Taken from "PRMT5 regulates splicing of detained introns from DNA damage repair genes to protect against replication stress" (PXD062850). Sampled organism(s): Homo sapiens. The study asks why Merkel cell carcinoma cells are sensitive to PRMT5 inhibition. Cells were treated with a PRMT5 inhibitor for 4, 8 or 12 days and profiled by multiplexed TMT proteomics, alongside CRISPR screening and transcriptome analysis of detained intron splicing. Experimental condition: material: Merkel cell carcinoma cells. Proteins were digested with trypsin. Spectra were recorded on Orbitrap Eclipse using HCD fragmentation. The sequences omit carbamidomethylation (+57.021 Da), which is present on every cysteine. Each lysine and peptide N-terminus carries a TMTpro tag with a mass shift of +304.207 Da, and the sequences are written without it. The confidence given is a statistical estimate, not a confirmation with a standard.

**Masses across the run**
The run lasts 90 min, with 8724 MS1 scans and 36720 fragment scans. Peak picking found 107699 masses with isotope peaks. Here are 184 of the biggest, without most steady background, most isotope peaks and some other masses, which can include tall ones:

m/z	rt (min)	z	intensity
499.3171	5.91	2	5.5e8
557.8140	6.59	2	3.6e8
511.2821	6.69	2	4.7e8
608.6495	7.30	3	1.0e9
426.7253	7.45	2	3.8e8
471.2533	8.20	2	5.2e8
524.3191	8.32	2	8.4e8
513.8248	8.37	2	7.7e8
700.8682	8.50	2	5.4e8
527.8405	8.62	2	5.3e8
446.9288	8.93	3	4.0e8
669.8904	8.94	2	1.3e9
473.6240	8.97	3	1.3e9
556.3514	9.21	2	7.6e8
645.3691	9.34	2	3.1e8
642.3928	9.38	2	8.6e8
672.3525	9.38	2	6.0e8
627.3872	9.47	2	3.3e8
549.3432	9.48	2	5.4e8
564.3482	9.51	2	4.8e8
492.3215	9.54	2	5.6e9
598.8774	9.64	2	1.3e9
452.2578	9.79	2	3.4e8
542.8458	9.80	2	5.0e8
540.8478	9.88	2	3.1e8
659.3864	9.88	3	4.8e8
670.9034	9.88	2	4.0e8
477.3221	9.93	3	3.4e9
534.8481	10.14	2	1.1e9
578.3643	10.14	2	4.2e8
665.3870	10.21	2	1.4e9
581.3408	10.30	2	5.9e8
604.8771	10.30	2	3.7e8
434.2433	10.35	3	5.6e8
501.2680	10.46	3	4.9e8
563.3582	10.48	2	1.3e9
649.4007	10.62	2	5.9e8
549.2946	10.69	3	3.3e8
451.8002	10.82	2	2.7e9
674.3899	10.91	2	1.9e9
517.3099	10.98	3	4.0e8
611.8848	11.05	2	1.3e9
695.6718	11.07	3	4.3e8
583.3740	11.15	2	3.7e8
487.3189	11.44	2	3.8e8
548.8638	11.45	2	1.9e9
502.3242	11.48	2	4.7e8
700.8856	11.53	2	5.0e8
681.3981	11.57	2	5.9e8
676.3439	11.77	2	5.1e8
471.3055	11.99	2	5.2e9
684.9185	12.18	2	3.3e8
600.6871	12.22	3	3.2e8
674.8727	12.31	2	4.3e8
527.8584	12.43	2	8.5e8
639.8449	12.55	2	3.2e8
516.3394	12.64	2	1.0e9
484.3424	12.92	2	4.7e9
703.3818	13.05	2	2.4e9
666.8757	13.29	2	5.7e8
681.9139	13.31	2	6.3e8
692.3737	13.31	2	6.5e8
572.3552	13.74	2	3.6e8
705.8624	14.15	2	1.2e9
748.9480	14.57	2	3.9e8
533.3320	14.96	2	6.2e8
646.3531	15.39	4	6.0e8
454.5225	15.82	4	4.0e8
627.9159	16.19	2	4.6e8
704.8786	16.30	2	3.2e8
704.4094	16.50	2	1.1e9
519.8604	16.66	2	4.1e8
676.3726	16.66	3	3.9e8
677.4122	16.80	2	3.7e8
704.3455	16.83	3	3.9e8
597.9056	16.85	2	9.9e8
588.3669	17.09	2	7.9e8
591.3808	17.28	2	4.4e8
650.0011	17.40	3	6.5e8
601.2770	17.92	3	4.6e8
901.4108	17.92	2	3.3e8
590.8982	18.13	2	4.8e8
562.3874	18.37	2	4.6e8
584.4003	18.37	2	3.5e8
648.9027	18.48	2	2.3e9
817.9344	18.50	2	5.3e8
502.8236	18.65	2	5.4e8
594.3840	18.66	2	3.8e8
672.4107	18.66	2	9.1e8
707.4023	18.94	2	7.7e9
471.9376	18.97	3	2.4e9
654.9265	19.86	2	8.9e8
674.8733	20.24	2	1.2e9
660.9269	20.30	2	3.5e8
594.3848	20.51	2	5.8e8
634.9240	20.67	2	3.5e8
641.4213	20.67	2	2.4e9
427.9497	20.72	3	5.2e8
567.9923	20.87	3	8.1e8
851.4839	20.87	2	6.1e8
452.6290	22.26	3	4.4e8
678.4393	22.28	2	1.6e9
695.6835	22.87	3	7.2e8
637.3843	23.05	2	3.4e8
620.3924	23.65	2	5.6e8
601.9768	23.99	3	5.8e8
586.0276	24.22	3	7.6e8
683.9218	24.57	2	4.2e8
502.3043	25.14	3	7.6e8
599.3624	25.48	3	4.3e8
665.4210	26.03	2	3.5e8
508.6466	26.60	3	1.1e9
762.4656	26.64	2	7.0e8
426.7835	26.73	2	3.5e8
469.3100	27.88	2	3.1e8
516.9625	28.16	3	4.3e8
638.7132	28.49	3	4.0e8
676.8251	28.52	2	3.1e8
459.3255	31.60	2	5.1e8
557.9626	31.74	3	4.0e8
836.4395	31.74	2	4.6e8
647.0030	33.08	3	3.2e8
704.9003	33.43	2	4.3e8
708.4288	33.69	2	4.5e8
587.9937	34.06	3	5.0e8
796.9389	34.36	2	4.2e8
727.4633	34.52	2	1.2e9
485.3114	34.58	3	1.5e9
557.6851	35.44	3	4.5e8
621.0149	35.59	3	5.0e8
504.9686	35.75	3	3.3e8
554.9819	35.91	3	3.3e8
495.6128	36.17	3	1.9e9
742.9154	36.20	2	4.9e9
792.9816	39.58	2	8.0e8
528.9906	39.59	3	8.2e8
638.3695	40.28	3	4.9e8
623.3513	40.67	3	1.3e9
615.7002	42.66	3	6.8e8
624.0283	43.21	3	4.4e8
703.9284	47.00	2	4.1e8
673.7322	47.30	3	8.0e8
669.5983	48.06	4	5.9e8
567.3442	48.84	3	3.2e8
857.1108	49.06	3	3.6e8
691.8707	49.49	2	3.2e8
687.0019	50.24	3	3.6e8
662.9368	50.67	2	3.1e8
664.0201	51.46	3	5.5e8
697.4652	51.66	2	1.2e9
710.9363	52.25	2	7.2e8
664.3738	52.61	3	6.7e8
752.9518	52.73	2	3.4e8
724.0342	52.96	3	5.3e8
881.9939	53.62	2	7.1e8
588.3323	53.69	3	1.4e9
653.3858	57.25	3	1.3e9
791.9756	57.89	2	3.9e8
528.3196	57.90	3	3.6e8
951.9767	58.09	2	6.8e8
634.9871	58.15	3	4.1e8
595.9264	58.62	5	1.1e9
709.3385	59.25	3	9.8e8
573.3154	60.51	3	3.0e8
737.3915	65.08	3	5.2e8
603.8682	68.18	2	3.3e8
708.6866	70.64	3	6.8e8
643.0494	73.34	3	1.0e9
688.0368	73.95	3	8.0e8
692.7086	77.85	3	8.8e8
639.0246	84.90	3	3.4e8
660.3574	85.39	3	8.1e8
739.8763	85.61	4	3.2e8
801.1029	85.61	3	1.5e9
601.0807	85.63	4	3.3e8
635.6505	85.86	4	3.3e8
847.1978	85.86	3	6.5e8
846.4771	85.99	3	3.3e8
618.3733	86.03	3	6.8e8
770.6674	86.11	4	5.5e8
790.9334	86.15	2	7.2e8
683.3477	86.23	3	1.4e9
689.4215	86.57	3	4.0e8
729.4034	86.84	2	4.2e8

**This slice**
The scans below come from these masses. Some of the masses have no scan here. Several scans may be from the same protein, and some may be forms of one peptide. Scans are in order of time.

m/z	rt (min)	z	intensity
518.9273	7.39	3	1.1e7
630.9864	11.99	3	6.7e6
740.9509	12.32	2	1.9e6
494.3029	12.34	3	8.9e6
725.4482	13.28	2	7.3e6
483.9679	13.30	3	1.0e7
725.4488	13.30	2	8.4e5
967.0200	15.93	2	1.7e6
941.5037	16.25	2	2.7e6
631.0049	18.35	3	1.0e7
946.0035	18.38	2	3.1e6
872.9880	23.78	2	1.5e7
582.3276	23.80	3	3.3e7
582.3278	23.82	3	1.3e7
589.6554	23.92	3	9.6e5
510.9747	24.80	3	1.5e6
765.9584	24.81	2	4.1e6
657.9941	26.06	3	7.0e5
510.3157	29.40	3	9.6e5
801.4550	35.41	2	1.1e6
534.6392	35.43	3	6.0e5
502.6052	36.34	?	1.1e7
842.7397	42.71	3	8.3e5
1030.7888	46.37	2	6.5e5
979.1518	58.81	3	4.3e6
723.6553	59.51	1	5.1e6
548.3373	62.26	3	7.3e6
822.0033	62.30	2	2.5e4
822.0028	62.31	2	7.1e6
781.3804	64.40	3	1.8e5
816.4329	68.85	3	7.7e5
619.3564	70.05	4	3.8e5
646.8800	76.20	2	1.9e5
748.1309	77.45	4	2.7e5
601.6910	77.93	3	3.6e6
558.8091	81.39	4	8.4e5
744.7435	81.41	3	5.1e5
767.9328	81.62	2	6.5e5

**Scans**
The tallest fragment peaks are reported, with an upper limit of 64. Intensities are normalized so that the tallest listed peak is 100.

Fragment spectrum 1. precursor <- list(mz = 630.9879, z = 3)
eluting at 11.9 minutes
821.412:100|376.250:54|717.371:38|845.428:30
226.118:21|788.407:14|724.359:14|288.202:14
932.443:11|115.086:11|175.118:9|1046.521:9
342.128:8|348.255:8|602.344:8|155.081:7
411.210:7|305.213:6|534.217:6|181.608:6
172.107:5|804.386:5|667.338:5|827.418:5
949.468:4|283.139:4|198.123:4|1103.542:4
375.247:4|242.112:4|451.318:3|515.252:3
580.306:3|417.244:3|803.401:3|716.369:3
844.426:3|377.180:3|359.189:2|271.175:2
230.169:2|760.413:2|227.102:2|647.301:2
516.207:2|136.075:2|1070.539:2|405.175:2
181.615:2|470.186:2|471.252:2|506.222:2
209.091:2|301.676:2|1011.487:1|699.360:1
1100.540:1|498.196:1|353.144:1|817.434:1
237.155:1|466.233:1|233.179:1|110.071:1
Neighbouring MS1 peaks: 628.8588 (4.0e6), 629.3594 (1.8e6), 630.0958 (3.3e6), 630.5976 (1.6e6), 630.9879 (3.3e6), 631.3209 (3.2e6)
ID: APEDAGPQPGSYEIR
Probability: 99%
Alternative assignments: n/a
Identified fragments: 821.41: y7+, 376.25: b1+, 717.37: b4+, 845.43: b6+, 226.12: internal PQ, 788.41: b5+, 724.36: y6+, 288.20: y2+, 932.44: y8-NH3+, 175.12: y1+, 1046.52: y9+, 342.13: internal PED, 348.26: a1+, 602.34: b3+, 155.08: internal GP, 411.21: y7++, 305.21: cleaved tag, 534.22: internal PGSYE, 804.39: y7-NH3+, 667.34: y5+, 827.42: b6-H2O+, 949.47: y8+, 283.14: internal GPQ, 198.12: internal PQ-CO, 1103.54: y10+, 242.11: internal PGS, 515.25: y9-NH3++, 580.31: y4+, 417.24: y3+, 803.40: y7-H2O+, 271.18: y2-NH3+, 760.41: a5+, 227.10: internal PE, 647.30: internal PGSYEI, 136.08: imm Y, 1070.54: b8+, 405.18: internal PGSY, 470.19: internal PEDAG, 209.09: internal PE-H2O, 699.36: b4-H2O+, 817.43: a6+, 466.23: y8-H2O++

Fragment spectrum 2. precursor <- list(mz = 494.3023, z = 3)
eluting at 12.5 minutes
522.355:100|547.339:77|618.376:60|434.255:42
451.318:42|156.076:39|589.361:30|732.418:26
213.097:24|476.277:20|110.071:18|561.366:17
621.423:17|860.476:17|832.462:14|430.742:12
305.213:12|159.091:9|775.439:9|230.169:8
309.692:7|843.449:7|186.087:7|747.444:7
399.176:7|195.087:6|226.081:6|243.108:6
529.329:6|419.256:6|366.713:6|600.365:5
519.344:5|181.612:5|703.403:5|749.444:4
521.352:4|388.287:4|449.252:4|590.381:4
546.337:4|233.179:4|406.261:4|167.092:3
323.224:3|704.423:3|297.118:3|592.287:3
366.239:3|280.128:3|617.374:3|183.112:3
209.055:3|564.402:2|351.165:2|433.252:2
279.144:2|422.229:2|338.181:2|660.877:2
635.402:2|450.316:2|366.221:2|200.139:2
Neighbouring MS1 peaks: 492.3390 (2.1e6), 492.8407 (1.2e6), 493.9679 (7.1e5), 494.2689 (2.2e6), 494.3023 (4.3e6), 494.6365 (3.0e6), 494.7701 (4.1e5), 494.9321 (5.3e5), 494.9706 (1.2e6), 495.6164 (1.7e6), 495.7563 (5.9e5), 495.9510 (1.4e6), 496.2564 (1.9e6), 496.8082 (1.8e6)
ID: ELANQVAK
Probability: 99%
Alternative assignments: n/a
Identified fragments: 522.36: y2+, 547.34: b2+, 618.38: b3+, 434.26: b1+, 451.32: y1+, 732.42: b4+, 621.42: y3+, 860.48: b5+, 305.21: cleaved tag, 843.45: b5-NH3+, 186.09: internal AN, 243.11: internal NQ, 529.33: b2-H2O+, 600.37: b3-H2O+, 519.34: a2+, 590.38: a3+, 406.26: a1+, 704.42: a4+

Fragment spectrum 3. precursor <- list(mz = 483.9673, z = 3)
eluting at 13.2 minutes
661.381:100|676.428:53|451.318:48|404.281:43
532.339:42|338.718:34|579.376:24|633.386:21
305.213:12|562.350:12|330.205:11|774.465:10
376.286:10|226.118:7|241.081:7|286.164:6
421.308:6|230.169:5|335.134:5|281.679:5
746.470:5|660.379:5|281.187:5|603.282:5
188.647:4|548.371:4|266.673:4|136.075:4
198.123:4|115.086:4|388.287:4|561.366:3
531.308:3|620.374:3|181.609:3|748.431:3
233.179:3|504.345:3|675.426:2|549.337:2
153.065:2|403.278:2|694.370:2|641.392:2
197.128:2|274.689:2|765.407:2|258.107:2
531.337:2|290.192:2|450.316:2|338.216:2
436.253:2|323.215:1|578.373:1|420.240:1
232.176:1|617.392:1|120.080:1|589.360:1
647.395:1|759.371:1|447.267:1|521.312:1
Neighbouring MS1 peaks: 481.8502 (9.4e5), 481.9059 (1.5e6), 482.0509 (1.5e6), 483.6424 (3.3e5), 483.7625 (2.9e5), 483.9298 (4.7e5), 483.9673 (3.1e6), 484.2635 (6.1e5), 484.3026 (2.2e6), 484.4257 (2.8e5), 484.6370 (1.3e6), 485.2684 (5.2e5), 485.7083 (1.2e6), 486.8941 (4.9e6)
ID: VQEIPQK
Probability: 99%
Alternative assignments: n/a
Identified fragments: 661.38: b3+, 676.43: y3+, 451.32: y1+, 404.28: b1+, 532.34: b2+, 338.72: y3++, 579.38: y2+, 633.39: a3+, 305.21: cleaved tag, 562.35: y2-NH3+, 330.21: y3-NH3++, 774.47: b4+, 376.29: a1+, 226.12: internal PQ, 281.68: y2-NH3++, 746.47: a4+, 198.12: internal PQ-CO, 561.37: y2-H2O+, 504.35: a2+, 258.11: internal QE, 290.19: y2++

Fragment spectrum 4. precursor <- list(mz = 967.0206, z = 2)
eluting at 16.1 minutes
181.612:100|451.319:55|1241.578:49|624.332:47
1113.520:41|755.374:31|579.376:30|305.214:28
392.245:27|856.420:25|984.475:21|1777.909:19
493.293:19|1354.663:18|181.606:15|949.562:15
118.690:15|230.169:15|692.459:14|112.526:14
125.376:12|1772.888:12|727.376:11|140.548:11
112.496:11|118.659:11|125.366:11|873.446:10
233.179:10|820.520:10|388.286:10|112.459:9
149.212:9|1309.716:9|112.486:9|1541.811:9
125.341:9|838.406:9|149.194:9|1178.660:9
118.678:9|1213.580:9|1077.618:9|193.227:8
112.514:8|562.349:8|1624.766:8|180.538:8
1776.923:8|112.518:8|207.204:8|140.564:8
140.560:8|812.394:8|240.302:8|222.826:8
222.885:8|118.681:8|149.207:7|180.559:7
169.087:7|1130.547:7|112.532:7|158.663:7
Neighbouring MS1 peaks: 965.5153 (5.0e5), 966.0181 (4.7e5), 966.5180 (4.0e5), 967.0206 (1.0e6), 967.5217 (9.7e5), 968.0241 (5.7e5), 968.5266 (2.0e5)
ID: STMMTQEQIQK
Probability: 99%
Alternative assignments: n/a
Identified fragments: 451.32: y1+, 1241.58: b8+, 624.33: b3+, 1113.52: b7+, 755.37: b4+, 579.38: y2+, 305.21: cleaved tag, 392.25: b1+, 856.42: b5+, 984.48: b6+, 493.29: b2+, 1354.66: b9+, 949.56: y5+, 692.46: y3+, 727.38: a4+, 820.52: y4+, 1309.72: y8+, 838.41: b5-H2O+, 1178.66: y7+, 1213.58: a8+, 1077.62: y6+, 562.35: y2-NH3+

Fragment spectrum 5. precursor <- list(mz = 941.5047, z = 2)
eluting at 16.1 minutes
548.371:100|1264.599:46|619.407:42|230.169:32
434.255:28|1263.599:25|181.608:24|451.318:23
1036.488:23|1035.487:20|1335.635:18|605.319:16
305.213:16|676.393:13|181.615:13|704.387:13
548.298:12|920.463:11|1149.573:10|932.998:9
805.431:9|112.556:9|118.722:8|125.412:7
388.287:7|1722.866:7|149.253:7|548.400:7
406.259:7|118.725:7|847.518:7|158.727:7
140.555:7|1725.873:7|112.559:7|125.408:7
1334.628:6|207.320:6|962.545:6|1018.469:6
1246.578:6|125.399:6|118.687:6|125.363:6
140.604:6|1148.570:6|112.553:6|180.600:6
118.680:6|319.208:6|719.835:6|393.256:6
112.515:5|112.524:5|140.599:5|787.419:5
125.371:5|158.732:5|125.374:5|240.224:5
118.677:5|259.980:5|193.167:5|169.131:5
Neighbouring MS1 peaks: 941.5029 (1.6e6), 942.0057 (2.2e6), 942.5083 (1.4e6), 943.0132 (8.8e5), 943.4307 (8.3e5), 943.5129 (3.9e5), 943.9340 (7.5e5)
ID: ENGVTDDLDAPK
Probability: 99%
Alternative assignments: n/a
Identified fragments: 548.37: y2+, 619.41: y3+, 434.26: b1+, 1263.60: b9+, 451.32: y1+, 1036.49: b7+ iso1, 1035.49: b7+, 605.32: b3+, 305.21: cleaved tag, 676.39: a4+, 704.39: b4+, 548.30: b2+, 920.46: b6+, 805.43: b5+, 406.26: a1+, 847.52: y5+, 1334.63: b10+, 962.55: y6+, 1018.47: b7-NH3+, 1246.58: b9-NH3+, 1148.57: b8+, 787.42: b5-H2O+

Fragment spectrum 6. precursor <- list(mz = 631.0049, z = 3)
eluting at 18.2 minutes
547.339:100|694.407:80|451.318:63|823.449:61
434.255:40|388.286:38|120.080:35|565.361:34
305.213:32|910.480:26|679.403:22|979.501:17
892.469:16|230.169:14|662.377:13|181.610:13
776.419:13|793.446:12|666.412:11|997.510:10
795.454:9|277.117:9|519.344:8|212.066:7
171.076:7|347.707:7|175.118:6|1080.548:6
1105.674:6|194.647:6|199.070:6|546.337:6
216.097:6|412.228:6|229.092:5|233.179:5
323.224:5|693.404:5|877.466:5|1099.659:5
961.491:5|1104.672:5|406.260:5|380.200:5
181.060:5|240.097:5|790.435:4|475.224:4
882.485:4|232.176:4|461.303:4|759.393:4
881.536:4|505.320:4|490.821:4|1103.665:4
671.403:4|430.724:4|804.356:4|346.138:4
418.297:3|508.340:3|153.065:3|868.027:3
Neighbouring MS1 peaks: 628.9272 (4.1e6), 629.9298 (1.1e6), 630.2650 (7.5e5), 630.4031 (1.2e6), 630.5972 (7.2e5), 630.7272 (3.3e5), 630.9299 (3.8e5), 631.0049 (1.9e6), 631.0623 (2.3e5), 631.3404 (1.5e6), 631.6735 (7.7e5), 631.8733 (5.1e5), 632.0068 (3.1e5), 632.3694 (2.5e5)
ID: ELFESSTNNNK
Probability: 99%
Alternative assignments: n/a
Identified fragments: 547.34: b2+, 694.41: b3+, 451.32: y1+, 823.45: b4+, 434.26: b1+, 120.08: imm F, 565.36: y2+, 305.21: cleaved tag, 910.48: b5+, 679.40: y3+, 979.50: b6-H2O+, 892.47: b5-H2O+, 662.38: y3-NH3+, 776.42: y4-NH3+, 793.45: y4+, 666.41: a3+, 997.51: b6+, 795.45: a4+, 277.12: internal FE, 519.34: a2+, 1080.55: b7-H2O+, 216.10: internal TN, 229.09: internal NN, 877.47: y5-NH3+, 406.26: a1+, 882.49: a5+

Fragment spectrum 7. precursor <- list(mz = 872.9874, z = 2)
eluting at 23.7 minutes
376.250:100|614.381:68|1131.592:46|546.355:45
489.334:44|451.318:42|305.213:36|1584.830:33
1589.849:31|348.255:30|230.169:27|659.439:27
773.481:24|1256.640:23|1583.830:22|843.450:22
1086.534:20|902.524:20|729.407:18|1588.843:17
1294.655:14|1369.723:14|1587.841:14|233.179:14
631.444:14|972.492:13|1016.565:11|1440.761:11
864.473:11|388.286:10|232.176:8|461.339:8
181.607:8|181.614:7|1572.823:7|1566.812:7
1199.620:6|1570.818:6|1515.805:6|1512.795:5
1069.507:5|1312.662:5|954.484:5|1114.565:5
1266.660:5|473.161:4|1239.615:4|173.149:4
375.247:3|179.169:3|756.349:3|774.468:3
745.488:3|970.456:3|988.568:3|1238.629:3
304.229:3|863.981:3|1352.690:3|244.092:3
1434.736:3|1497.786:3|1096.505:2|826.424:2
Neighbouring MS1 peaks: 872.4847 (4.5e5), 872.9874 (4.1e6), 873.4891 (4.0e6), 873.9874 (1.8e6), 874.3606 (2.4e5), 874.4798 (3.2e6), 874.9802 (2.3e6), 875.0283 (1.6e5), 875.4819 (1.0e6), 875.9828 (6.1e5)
ID: ALGLNENDYK
Probability: 99%
Alternative assignments: n/a
Identified fragments: 376.25: b1+, 614.38: y2+, 1131.59: b8+, 546.36: b3+, 489.33: b2+, 451.32: y1+, 305.21: cleaved tag, 348.26: a1+, 659.44: b4+, 773.48: b5+, 1256.64: y8+, 843.45: y4+, 1086.53: y6+, 902.52: b6+, 729.41: y3+, 1294.66: b9+, 1369.72: y9+, 631.44: a4+, 972.49: y5+, 1016.57: b7+, 864.47: precursor-NH3++, 461.34: a2+, 1199.62: y7+, 1069.51: y6-NH3+, 954.48: y5-H2O+, 1114.57: b8-NH3+, 1266.66: a9+, 473.16: internal NEND, 1239.62: y8-NH3+, 745.49: a5+, 988.57: a7+, 1238.63: y8-H2O+, 863.98: precursor-H2O++, 1352.69: y9-NH3+, 244.09: internal NE, 826.42: y4-NH3+

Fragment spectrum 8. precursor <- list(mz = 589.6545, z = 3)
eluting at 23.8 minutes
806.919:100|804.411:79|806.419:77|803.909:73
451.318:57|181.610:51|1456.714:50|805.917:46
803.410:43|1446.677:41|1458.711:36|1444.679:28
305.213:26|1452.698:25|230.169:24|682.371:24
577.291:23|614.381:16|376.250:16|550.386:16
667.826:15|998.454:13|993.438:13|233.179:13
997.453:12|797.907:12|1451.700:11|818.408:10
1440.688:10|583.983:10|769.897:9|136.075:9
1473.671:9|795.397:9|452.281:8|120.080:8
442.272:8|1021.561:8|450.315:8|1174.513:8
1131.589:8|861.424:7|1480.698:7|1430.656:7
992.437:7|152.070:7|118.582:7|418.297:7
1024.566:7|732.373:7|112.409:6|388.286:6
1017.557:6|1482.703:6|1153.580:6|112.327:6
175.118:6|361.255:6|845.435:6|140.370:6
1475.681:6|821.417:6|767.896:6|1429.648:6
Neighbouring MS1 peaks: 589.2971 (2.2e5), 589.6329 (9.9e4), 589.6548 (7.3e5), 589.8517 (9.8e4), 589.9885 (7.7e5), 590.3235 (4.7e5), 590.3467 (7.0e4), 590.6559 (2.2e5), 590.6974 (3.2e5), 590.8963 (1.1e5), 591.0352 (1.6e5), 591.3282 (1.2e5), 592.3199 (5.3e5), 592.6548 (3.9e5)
ID: none found

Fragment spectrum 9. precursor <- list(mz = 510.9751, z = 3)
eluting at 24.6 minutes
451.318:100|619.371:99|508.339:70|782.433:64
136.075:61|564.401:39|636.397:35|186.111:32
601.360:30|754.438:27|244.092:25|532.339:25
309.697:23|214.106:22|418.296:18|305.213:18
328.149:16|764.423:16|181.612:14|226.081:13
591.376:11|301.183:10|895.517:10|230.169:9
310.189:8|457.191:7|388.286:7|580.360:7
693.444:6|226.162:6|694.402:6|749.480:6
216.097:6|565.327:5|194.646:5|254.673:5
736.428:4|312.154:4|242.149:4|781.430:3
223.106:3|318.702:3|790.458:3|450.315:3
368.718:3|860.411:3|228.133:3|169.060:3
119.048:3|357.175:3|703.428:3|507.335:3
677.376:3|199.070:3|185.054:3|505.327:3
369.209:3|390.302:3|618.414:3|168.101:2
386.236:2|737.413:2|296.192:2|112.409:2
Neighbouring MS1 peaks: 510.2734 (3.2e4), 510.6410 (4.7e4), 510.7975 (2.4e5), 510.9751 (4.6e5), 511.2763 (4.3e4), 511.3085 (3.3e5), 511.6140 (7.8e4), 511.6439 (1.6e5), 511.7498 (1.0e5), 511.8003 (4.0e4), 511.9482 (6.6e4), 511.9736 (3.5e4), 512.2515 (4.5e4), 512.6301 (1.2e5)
ID: LNSYIQGK
Probability: 99%
Alternative assignments: n/a
Identified fragments: 451.32: y1+, 619.37: b3+, 508.34: y2+, 782.43: b4+, 136.08: imm Y, 636.40: y3+, 601.36: b3-H2O+, 754.44: a4+, 532.34: b2+, 418.30: b1+, 305.21: cleaved tag, 764.42: b4-H2O+, 591.38: a3+, 895.52: b5+, 310.19: y3-NH3++, 226.16: y1++, 749.48: y4+, 254.67: y2++, 242.15: internal IQ, 318.70: y3++, 390.30: a1+

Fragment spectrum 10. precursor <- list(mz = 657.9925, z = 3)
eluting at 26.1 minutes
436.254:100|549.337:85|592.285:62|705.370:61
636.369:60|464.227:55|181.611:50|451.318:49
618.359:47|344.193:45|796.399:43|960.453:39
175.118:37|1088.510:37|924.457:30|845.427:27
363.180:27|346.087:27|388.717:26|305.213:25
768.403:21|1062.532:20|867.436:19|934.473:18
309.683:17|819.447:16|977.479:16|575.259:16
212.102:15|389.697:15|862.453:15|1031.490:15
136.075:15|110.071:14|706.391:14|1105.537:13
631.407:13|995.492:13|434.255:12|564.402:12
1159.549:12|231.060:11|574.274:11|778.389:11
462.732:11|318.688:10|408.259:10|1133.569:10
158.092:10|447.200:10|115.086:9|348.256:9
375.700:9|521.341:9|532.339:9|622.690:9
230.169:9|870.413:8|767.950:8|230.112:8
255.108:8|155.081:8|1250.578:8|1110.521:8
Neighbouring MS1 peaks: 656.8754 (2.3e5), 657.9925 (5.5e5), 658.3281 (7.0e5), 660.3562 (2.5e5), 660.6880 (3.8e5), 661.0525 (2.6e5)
ID: MLSCAGADR(cit)LQTGMR
Probability: 90%
Alternative assignments: n/a
Identified fragments: 436.25: b1+, 549.34: b2+, 592.29: y5+, 705.37: y6+, 636.37: b3+, 464.23: y4+, 618.36: b3-H2O+, 796.40: b4+, 960.45: y8-NH3+, 175.12: y1+, 1088.51: y10-NH3+, 924.46: b6+, 845.43: y7-NH3+, 363.18: y3+, 305.21: cleaved tag, 768.40: a4+, 867.44: b5+, 977.48: y8+, 575.26: y5-NH3+, 212.10: internal QT-H2O, 862.45: y7+, 1031.49: y9-NH3+, 1105.54: y10+, 995.49: b7+, 1159.55: y11-NH3+, 574.27: y5-H2O+, 778.39: b4-H2O+, 408.26: a1+, 158.09: y1-NH3+, 447.20: y4-NH3+, 521.34: a2+, 230.11: internal QT, 1250.58: b9-NH3+, 1110.52: b8+

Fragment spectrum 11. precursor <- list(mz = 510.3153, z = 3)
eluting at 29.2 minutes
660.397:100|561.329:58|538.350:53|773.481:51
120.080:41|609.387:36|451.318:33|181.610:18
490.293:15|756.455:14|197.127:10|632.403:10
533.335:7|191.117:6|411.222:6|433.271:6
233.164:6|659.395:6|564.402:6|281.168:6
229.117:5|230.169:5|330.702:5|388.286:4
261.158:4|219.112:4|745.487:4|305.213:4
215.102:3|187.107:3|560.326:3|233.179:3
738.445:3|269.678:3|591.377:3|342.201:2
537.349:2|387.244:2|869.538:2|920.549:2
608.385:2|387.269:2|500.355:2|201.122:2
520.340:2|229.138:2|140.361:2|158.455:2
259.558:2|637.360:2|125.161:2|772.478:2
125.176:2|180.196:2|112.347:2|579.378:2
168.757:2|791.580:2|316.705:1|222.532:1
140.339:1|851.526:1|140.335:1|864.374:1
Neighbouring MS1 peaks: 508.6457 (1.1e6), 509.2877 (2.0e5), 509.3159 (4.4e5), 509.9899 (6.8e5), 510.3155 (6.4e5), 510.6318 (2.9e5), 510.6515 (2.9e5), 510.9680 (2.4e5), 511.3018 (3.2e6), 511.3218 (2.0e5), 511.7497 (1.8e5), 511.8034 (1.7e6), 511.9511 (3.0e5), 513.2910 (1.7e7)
ID: QGAVLFASK
Probability: 99%
Alternative assignments: n/a
Identified fragments: 660.40: b4+, 561.33: b3+, 538.35: y2+, 773.48: b5+, 120.08: imm F, 609.39: y3+, 451.32: y1+, 490.29: b2+, 756.46: y4+, 632.40: a4+, 533.34: a3+, 191.12: internal FA-CO, 433.27: b1+, 233.16: internal LF-CO, 261.16: internal LF, 219.11: internal FA, 745.49: a5+, 305.21: cleaved tag, 738.45: y4-H2O+, 269.68: y2++, 591.38: y3-H2O+, 869.54: y5+, 920.55: b6+, 520.34: y2-H2O+, 851.53: y5-H2O+

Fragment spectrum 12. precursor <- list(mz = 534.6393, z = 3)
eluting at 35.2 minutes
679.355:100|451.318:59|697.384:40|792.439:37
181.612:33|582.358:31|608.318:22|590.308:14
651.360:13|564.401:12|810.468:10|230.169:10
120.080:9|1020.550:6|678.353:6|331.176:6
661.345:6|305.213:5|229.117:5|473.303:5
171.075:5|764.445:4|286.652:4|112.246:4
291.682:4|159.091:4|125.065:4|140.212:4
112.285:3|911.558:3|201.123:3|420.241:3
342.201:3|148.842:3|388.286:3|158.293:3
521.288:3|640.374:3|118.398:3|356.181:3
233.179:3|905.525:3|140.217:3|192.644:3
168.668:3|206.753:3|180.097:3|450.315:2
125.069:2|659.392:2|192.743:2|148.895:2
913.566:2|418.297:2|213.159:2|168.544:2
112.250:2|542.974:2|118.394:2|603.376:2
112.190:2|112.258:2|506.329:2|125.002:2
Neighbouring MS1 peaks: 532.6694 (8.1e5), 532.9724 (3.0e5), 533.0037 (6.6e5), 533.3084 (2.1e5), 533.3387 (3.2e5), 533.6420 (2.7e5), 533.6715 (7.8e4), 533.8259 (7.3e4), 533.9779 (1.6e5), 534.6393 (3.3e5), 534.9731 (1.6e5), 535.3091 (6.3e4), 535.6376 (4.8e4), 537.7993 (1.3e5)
ID: DTSAILDMK
Probability: 99%
Alternative assignments: n/a
Identified fragments: 679.36: b4+, 451.32: y1+, 697.38: y3+, 792.44: b5+, 582.36: y2+, 608.32: b3+, 590.31: b3-H2O+, 651.36: a4+, 810.47: y4+, 1020.55: b7+, 661.35: b4-H2O+, 305.21: cleaved tag, 229.12: internal LD, 764.45: a5+, 291.68: y2++, 201.12: internal LD-CO, 420.24: b1+, 342.20: internal ILD, 521.29: b2+, 905.53: b6+

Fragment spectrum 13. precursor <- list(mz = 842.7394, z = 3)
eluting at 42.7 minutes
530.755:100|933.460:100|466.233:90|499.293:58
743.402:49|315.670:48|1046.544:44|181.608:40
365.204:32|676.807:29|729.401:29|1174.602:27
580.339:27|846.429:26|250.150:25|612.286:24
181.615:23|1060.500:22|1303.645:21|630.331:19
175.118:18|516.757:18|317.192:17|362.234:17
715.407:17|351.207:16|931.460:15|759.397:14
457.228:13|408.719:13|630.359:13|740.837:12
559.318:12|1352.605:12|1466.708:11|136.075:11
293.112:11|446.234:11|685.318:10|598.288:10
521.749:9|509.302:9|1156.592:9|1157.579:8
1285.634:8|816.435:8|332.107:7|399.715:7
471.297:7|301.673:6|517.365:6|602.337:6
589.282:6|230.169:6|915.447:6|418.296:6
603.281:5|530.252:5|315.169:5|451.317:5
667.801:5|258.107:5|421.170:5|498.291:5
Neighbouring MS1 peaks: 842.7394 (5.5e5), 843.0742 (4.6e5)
ID: GHMVSDEYEQLSSEALEAAR
Probability: 99%
Alternative assignments: n/a
Identified fragments: 530.76: b7++, 933.46: y9+, 466.23: b6++, 499.29: b2+, 315.67: b3++, 1046.54: y10+, 365.20: b4++, 676.81: b9++, 729.40: b4+, 1174.60: y11+, 846.43: y8+, 250.15: b2++, 612.29: b8++, 1060.50: b7+, 1303.65: y12+, 630.33: b3+, 175.12: y1+, 317.19: y3+, 362.23: b1+, 931.46: b6+, 759.40: y7+, 457.23: b6-H2O++, 408.72: b5++, 630.36: y6+, 740.84: b10++, 559.32: y5+, 1352.61: b9+, 1466.71: y13+, 136.08: imm Y, 293.11: internal EY, 446.23: y4+, 521.75: b7-H2O++, 1156.59: y11-H2O+, 1157.58: y11-NH3+, 1285.63: y12-H2O+, 816.44: b5+, 332.11: internal SDE, 399.72: b5-H2O++, 471.30: a2+, 602.34: a3+, 915.45: y9-H2O+, 603.28: b8-H2O++, 667.80: b9-H2O++, 258.11: internal EQ, 421.17: internal YEQ

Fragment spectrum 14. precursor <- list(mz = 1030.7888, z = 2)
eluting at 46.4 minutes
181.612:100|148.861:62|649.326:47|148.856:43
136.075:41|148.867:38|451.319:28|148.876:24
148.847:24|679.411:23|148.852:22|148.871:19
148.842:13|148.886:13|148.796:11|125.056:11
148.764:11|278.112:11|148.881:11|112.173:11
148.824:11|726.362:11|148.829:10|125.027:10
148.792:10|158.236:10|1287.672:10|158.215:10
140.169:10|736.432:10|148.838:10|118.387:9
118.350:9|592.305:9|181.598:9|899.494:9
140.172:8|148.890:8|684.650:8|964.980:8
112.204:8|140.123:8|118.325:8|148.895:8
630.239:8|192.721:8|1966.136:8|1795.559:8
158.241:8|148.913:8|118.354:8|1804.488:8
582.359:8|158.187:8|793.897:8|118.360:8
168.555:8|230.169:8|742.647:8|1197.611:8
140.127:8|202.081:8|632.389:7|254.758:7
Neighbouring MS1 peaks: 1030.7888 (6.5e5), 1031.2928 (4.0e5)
ID: no reliable match

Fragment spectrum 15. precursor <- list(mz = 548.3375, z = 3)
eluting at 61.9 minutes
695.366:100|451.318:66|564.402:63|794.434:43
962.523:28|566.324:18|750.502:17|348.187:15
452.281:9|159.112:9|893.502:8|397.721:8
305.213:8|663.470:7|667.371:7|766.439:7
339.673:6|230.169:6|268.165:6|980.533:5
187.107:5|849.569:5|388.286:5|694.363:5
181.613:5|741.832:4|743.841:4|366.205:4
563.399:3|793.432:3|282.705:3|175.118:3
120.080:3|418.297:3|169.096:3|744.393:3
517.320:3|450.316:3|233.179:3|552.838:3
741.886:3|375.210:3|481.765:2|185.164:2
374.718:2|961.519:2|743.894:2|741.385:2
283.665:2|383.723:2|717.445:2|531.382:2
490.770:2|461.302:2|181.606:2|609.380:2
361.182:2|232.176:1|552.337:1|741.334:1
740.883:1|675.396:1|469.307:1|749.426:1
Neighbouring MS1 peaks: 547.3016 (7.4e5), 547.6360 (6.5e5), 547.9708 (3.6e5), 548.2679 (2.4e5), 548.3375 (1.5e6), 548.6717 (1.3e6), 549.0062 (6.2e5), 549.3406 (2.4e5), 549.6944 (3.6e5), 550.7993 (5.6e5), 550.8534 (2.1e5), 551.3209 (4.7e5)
ID: FNEVVSVLK
Probability: 99%
Alternative assignments: n/a
Identified fragments: 695.37: b3+, 451.32: y1+, 564.40: y2+, 794.43: b4+, 962.52: b6-H2O+, 566.32: b2+, 750.50: y4+, 452.28: b1+, 159.11: internal VS-CO, 893.50: b5+, 305.21: cleaved tag, 663.47: y3+, 667.37: a3+, 766.44: a4+, 980.53: b6+, 187.11: internal VS, 849.57: y5+, 282.71: y2++, 120.08: imm F, 169.10: internal VS-H2O

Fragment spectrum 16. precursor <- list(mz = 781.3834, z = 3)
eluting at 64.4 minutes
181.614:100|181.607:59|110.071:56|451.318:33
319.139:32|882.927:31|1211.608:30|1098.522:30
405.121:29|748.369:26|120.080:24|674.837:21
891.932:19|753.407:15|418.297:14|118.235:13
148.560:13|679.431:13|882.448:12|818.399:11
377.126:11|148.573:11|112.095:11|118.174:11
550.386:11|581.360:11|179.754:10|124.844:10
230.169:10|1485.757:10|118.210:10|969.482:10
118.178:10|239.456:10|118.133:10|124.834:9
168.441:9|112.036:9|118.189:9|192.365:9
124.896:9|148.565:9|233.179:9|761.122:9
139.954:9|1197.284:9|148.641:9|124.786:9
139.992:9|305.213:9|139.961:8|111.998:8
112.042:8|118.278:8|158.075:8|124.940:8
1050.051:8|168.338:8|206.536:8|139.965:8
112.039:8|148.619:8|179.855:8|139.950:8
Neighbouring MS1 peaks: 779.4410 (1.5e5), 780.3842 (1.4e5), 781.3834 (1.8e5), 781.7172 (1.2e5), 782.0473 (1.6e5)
ID: LYGDESELHFWTVAAHY
Probability: 99%
Alternative assignments: n/a
Identified fragments: 110.07: imm H, 319.14: y2+, 882.93: b12-H2O++, 1211.61: b8+, 1098.52: b7+, 748.37: b10++, 120.08: imm F, 674.84: b9++, 891.93: b12++, 753.41: b4+, 418.30: b1+, 882.45: b5+, 581.36: b2+, 969.48: b6+, 305.21: cleaved tag

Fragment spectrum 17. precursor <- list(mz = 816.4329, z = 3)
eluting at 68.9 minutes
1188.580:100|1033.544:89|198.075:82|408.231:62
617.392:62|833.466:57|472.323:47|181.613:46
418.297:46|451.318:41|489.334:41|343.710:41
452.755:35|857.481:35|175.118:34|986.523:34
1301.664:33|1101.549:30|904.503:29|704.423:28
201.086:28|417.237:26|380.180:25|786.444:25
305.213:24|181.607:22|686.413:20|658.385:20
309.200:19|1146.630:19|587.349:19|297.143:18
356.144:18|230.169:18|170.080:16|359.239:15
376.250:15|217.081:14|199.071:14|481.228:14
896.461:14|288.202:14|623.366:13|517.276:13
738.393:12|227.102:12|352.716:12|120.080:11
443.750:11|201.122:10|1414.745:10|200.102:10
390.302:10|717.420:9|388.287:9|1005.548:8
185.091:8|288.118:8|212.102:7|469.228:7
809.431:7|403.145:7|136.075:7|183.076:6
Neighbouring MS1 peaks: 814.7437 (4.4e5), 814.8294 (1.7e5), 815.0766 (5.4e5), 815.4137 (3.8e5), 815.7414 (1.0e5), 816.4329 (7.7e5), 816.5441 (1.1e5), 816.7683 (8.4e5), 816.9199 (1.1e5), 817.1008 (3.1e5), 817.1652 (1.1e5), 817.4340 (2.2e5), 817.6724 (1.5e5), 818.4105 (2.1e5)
ID: IAQSEAELISDEAQADLALR
Probability: 99%
Alternative assignments: n/a
Identified fragments: 1188.58: y11+, 1033.54: b7+, 617.39: b3+, 833.47: b5+, 472.32: y4+, 418.30: b1+, 489.33: b2+, 857.48: y8+, 175.12: y1+, 986.52: y9+, 1301.66: y12+, 1101.55: y10+, 904.50: b6+, 704.42: b4+, 201.09: internal EA, 786.44: y7+, 305.21: cleaved tag, 686.41: b4-H2O+, 658.39: y6+, 1146.63: b8+, 587.35: y5+, 359.24: y3+, 217.08: internal SE, 199.07: internal SE-H2O, 288.20: y2+, 201.12: internal IS, 1414.75: y13+, 200.10: internal AQ, 390.30: a1+, 1005.55: a7+, 288.12: internal SEA, 403.15: internal SDEA, 183.08: internal EA-H2O

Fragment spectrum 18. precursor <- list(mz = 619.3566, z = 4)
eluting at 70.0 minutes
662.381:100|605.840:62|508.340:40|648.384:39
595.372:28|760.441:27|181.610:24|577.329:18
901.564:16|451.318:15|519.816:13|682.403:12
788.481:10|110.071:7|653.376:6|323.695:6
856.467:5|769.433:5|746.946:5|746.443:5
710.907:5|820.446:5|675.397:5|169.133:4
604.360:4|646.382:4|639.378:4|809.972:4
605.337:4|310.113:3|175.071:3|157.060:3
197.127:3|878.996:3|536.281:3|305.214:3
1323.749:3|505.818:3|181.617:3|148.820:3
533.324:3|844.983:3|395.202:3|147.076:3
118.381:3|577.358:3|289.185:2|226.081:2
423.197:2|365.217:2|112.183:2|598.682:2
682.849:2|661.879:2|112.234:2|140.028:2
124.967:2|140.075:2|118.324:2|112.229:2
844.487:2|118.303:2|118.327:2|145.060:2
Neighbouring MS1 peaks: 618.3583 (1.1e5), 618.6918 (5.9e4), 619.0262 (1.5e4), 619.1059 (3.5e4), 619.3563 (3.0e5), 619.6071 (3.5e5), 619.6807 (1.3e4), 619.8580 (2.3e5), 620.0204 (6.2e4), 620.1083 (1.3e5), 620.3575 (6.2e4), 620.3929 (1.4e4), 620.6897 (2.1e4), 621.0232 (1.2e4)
ID: DLAALLHDGIPVVSSSSGK
Probability: 99%
Alternative assignments: n/a
Identified fragments: 662.38: b10++, 605.84: b9++, 508.34: y2+, 595.37: y3+, 760.44: b12++, 577.33: b8++, 901.56: b6+, 451.32: y1+, 519.82: b7++, 682.40: y4+, 788.48: b5+, 110.07: imm H, 653.38: b10-H2O++, 856.47: y6+, 769.43: y5+, 710.91: b11++, 675.40: b4+, 169.13: internal PV-CO, 604.36: b3+, 809.97: b13++, 310.11: internal HDG, 175.07: internal SS, 157.06: internal SS-H2O, 197.13: internal PV, 305.21: cleaved tag, 1323.75: b10+, 533.32: b2+, 844.98: b14-H2O++ iso1, 147.08: internal SS-CO, 577.36: y3-H2O+, 289.19: y3-H2O++, 423.20: internal LHDG, 844.49: b14-H2O++, 145.06: internal SG

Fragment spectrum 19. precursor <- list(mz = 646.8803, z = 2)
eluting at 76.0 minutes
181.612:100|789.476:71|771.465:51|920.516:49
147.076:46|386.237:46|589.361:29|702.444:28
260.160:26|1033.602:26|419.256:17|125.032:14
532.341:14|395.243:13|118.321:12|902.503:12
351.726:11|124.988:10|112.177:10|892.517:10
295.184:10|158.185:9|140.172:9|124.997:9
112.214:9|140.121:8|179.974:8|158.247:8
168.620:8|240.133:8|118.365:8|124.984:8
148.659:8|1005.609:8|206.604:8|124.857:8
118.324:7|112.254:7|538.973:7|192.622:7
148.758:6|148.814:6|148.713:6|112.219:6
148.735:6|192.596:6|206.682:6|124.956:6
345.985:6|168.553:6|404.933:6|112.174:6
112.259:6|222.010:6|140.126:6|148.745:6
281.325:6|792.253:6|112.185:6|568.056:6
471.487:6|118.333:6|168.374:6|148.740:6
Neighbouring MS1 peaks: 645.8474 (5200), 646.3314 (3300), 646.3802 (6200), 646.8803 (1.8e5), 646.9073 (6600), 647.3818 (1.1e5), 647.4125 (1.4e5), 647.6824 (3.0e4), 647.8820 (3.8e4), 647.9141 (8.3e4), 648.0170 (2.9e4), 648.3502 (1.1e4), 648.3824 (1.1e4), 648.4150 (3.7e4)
ID: NLGLSMLLQ
Probability: 99%
Alternative assignments: n/a
Identified fragments: 789.48: b5+, 771.47: b5-H2O+, 920.52: b6+, 147.08: y1+, 589.36: b3+, 702.44: b4+, 260.16: y2+, 1033.60: b7+, 419.26: b1+, 532.34: b2+, 902.50: b6-H2O+, 892.52: a6+, 1005.61: a7+

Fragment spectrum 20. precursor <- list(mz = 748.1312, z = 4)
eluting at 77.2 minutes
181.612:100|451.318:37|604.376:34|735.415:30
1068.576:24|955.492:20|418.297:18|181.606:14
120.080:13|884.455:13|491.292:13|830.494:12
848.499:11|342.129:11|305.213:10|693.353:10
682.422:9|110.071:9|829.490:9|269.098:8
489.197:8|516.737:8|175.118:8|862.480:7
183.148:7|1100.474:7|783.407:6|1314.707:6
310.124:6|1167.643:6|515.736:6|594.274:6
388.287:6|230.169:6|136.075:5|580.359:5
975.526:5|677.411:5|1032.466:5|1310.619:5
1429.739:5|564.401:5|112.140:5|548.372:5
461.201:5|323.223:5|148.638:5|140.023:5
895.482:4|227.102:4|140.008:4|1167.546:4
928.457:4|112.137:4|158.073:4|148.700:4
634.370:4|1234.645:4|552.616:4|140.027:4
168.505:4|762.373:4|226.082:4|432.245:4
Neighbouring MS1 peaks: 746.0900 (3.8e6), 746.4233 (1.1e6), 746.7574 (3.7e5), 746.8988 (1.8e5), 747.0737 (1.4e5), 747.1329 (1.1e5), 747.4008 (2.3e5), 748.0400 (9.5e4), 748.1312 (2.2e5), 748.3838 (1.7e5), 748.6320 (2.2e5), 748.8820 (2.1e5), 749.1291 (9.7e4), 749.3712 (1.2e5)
ID: WLMLQNDEPEDFVIATGEVHSVR
Probability: 99%
Alternative assignments: n/a
Identified fragments: 604.38: b2+, 735.42: b3+, 1068.58: y10+, 955.49: y9+, 120.08: imm F, 884.46: y8+, 491.29: b1+, 830.49: b4-H2O+, 848.50: b4+, 342.13: internal DEP, 305.21: cleaved tag, 110.07: imm H, 489.20: internal PEDF, 175.12: y1+, 783.41: y7+, 1314.71: y12+, 1167.64: y11+, 1429.74: y13+, 552.62: y15+++

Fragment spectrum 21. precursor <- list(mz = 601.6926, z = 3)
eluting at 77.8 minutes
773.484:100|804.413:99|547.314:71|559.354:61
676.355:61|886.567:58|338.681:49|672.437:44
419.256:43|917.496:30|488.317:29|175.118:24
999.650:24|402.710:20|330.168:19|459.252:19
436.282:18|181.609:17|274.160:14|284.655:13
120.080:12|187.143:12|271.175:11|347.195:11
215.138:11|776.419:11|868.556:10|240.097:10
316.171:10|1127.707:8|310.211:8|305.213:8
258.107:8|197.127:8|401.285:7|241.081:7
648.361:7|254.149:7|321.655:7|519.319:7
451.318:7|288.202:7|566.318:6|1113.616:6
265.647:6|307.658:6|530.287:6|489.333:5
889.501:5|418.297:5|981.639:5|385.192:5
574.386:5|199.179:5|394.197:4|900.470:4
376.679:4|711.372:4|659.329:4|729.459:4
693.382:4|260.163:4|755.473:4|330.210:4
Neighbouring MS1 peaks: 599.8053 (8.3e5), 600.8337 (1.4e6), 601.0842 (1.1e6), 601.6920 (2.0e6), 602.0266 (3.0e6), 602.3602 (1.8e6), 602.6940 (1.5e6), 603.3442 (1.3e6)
ID: NQEQLLTLASILR
Probability: 99%
Alternative assignments: n/a
Identified fragments: 773.48: y7+, 804.41: b4+, 547.31: b2+, 559.35: y5+, 676.36: b3+, 886.57: y8+, 672.44: y6+, 419.26: b1+, 917.50: b5+, 488.32: y4+, 175.12: y1+, 999.65: y9+, 187.14: internal LT-CO, 271.18: y2-NH3+, 215.14: internal LT, 776.42: a4+, 868.56: y8-H2O+, 240.10: internal QE-H2O, 1127.71: y10+, 305.21: cleaved tag, 258.11: internal QE, 197.13: internal LT-H2O, 401.29: y3+, 648.36: a3+, 519.32: a2+, 288.20: y2+, 1113.62: b7-H2O+, 530.29: b2-NH3+, 889.50: a5+, 981.64: y9-H2O+, 900.47: b5-NH3+, 659.33: b3-NH3+, 755.47: y7-H2O+

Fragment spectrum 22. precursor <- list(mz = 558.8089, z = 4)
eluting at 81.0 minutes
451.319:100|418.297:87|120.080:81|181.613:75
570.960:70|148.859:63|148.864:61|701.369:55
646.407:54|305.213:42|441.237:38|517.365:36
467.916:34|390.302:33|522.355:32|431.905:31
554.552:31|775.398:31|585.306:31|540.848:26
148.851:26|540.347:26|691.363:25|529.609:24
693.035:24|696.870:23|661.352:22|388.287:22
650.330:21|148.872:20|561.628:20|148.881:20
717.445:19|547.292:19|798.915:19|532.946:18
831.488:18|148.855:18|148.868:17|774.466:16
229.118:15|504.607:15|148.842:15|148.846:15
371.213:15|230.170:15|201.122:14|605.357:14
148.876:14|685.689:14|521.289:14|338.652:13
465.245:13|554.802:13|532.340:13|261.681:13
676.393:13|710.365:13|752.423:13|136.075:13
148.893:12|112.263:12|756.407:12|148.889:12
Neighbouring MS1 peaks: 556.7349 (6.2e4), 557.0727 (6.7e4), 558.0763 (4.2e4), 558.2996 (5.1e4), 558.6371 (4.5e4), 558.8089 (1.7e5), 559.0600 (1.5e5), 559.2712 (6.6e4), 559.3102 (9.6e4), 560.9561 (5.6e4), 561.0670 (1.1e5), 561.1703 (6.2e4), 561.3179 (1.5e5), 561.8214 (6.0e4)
ID: IVEANPLLEAFGNAK with a calcium ion in place of two protons (+37.947 Da); the site is not settled
Probability: 90%
Alternative assignments: n/a
Identified fragments: 451.32: y1+, 418.30: b1+, 120.08: imm F, 701.37: y10++, 646.41: b3+, 305.21: cleaved tag, 517.37: b2+, 390.30: a1+, 522.36: y2+, 554.55: precursor-NH3++++, 717.45: b4+, 831.49: b5+, 554.80: precursor-NH3++++ iso1, 261.68: y2++, 676.39: y4-NH3+

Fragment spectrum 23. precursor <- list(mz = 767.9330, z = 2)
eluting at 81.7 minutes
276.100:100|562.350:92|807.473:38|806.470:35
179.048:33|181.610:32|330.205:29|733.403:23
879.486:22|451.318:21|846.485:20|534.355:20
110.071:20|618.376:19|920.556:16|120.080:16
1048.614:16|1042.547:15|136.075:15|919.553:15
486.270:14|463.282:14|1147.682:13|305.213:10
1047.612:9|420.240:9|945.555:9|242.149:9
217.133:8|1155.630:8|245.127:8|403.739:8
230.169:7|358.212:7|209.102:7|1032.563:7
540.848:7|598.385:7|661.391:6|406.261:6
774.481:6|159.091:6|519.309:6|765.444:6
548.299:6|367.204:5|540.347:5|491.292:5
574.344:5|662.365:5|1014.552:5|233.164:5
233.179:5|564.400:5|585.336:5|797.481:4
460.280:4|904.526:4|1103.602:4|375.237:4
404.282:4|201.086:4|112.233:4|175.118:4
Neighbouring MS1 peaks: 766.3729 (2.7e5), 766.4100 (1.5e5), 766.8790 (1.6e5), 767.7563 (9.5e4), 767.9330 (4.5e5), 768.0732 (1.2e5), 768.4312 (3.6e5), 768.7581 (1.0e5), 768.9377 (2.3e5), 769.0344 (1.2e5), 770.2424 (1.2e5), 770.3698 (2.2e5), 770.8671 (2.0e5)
ID: TGVPFLQVIPC
Probability: 99%
Alternative assignments: n/a
Identified fragments: 276.10: y2+, 562.35: b3+, 806.47: b5+, 179.05: y1+, 534.36: a3+, 920.56: b6+ iso1, 120.08: imm F, 919.55: b6+, 486.27: internal PFLQ, 463.28: b2+, 305.21: cleaved tag, 1047.61: b7+, 358.21: internal PFL, 406.26: b1+, 585.34: internal PFLQV

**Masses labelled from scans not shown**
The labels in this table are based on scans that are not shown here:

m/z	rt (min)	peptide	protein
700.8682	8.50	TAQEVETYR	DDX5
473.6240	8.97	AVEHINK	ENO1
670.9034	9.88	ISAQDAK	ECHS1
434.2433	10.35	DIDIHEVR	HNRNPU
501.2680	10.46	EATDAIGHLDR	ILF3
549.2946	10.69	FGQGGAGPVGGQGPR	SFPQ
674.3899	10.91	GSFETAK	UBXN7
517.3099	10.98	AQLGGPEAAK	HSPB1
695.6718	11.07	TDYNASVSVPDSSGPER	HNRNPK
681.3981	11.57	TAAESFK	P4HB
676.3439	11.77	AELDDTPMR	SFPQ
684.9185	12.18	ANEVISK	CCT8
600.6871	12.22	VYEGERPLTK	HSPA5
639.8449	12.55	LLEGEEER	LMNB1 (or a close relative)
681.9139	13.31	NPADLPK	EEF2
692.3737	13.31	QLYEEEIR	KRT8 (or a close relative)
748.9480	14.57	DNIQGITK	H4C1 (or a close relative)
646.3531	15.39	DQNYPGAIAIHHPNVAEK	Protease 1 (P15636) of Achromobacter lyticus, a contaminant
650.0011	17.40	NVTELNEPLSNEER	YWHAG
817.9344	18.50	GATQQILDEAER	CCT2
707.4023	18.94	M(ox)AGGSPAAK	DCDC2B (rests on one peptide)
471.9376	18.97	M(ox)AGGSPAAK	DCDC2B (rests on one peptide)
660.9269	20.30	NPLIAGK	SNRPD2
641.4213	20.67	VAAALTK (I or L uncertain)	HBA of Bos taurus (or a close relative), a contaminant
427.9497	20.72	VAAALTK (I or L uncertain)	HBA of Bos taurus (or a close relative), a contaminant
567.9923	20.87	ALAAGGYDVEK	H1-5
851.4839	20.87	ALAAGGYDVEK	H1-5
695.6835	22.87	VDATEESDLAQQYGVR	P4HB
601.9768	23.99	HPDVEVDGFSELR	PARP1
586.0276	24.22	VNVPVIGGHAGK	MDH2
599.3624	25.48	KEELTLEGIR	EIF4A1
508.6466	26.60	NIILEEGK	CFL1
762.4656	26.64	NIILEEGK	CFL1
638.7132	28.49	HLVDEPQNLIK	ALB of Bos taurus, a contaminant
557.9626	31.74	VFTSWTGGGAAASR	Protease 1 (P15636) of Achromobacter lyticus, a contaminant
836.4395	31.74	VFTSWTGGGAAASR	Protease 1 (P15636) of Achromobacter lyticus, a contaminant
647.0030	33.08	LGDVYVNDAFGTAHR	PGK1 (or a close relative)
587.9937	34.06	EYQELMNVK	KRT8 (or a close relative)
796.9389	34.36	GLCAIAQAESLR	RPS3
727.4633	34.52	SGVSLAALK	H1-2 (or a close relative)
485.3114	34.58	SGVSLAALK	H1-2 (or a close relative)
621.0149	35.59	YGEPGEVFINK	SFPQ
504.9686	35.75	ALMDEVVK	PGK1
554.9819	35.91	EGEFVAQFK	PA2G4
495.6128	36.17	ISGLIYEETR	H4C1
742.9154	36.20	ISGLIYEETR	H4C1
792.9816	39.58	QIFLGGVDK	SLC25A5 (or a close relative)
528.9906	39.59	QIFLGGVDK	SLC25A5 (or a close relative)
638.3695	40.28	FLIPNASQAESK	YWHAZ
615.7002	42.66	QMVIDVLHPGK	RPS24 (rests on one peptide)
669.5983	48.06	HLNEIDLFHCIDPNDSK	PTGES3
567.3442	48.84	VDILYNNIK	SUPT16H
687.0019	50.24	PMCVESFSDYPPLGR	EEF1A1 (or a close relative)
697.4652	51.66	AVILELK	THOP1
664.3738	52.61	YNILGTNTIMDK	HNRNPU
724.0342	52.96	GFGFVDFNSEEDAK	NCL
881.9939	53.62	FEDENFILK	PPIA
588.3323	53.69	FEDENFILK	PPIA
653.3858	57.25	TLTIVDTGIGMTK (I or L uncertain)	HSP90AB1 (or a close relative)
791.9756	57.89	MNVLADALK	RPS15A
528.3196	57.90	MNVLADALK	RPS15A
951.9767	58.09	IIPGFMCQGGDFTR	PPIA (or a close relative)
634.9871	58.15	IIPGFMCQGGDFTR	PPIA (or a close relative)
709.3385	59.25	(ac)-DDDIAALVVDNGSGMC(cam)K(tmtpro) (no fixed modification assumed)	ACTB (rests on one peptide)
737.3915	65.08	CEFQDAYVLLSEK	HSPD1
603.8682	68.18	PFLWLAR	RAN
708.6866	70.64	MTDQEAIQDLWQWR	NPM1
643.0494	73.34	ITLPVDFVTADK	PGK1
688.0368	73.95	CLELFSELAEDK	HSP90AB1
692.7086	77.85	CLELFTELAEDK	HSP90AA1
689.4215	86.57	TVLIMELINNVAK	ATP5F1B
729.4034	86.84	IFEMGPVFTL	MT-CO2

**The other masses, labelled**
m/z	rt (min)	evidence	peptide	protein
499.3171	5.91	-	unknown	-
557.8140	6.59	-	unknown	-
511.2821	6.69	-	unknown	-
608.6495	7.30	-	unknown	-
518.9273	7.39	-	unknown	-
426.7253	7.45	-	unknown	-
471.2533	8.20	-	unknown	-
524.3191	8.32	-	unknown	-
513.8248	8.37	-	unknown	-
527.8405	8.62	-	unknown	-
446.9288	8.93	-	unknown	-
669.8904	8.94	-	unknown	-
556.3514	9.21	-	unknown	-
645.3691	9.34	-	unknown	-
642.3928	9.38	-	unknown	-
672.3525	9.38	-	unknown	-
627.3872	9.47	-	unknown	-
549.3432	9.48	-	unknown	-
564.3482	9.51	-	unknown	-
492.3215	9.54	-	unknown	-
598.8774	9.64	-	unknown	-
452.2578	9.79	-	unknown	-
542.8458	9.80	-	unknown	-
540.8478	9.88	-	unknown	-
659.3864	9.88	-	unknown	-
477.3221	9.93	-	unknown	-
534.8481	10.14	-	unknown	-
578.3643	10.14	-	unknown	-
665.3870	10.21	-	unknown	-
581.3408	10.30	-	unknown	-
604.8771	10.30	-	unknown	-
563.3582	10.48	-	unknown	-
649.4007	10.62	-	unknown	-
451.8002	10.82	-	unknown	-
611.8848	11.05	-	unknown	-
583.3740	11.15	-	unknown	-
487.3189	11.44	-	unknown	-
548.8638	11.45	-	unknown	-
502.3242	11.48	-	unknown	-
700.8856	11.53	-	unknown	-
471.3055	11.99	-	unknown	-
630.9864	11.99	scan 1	APEDAGPQPGSYEIR	HEBP2
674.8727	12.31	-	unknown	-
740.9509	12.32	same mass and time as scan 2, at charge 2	ELANQVAK	DDX50
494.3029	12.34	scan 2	ELANQVAK	DDX50
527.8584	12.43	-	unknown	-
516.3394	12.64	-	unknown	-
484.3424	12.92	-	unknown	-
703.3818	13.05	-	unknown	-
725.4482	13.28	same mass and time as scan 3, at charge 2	VQEIPQK	GMDS
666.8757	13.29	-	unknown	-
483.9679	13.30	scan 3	VQEIPQK	GMDS
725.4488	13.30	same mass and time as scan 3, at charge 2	VQEIPQK	GMDS
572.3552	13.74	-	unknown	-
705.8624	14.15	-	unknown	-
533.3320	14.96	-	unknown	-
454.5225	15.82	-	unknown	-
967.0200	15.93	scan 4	STMMTQEQIQK	MYO6
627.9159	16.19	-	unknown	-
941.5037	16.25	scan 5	ENGVTDDLDAPK	DDX50
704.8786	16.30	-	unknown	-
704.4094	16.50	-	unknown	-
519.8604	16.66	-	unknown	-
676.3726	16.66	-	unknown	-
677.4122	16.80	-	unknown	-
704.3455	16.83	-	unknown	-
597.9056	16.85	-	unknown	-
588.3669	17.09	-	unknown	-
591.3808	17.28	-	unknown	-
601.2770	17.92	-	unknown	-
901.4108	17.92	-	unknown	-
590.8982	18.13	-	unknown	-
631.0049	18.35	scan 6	ELFESSTNNNK	MYO6
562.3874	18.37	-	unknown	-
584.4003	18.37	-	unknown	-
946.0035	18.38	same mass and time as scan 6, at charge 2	ELFESSTNNNK	MYO6
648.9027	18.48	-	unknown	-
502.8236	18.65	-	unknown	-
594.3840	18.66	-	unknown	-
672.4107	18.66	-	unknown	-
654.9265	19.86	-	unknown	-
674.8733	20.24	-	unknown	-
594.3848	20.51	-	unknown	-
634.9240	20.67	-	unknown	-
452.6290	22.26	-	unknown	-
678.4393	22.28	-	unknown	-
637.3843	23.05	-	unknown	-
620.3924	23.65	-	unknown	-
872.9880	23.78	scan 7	ALGLNENDYK	MYO6
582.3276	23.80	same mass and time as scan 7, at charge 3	ALGLNENDYK	MYO6
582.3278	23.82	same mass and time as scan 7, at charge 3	ALGLNENDYK	MYO6
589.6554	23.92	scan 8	unknown	-
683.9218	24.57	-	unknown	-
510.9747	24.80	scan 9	LNSYIQGK	HEBP2
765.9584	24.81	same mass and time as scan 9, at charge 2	LNSYIQGK	HEBP2
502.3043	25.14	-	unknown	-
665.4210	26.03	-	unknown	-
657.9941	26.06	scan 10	MLSCAGADR(cit)LQTGMR	RPL10L (or a close relative)
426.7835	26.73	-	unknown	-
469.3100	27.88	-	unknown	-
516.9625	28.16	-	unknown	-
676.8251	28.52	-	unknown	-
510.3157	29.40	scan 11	QGAVLFASK	WDR11
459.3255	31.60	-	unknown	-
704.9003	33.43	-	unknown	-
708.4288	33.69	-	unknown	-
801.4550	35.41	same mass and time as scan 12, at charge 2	DTSAILDMK	DPH7
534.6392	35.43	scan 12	DTSAILDMK	DPH7
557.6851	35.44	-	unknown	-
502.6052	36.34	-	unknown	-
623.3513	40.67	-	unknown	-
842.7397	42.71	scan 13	GHMVSDEYEQLSSEALEAAR	RPL10L (or a close relative)
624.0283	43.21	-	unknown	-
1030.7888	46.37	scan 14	unknown	-
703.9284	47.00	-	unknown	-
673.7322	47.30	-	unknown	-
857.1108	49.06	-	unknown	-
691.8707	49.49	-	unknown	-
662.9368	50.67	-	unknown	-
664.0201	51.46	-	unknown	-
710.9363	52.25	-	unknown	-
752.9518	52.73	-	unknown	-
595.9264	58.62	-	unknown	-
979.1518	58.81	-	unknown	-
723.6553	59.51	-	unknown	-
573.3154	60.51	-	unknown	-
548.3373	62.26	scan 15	FNEVVSVLK	MYO6
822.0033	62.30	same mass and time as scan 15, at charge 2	FNEVVSVLK	MYO6
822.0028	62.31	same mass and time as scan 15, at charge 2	FNEVVSVLK	MYO6
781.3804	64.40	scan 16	LYGDESELHFWTVAAHY	WDR11
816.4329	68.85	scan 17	IAQSEAELISDEAQADLALR	MYO6
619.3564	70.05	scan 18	DLAALLHDGIPVVSSSSGK	APAF1
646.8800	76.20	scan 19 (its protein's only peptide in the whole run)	NLGLSMLLQ	RNF187 (rests on one peptide)
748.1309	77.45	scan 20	WLMLQNDEPEDFVIATGEVHSVR	GMDS
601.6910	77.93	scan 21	NQEQLLTLASILR	HEBP2
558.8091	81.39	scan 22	IVEANPLLEAFGNAK + a calcium ion in place of two protons (+37.947 Da) (site open)	MYO6
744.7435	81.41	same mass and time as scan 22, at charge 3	IVEANPLLEAFGNAK + a calcium ion in place of two protons (+37.947 Da) (site open)	MYO6
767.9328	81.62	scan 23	TGVPFLQVIPC	WDR11
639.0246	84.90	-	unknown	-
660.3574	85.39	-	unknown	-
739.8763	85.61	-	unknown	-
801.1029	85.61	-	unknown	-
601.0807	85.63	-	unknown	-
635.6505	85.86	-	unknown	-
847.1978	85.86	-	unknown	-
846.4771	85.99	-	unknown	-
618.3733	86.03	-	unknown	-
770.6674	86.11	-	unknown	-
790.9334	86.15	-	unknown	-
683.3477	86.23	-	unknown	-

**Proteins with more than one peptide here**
- Scans 1, 9 and 21: 3 peptides of Heme-binding protein 2 (HEBP2, Q9Y5Z4). These scans cover residues 27-41, 69-76 and 151-163 of its 205 residues.
- Scans 2 and 5: 2 peptides of ATP-dependent RNA helicase DDX50 (DDX50, Q9BQ39). These scans cover residues 49-60 and 222-229 of its 737 residues.
- Scans 3 and 20: 2 peptides of GDP-mannose 4,6 dehydratase (GMDS, O60547). These scans cover residues 162-168 and 260-282 of its 372 residues.
- Scans 4, 6, 7, 15, 17 and 22: 6 peptides of Unconventional myosin-VI (MYO6, Q9UM54). These scans cover residues 182-196, 619-629, 741-750, 853-861, 887-897 and 1016-1035 of its 1294 residues.
- Scans 10 and 13: 2 peptides of Ribosomal protein uL16-like (RPL10L, Q96L21). These scans cover residues 50-69 and 102-116 of its 214 residues. Each could also come from a close relative.
- Scans 11, 16 and 23: 3 peptides of WD repeat-containing protein 11 (WDR11, Q9BZH6). These scans cover residues 287-297, 919-935 and 1194-1202 of its 1224 residues.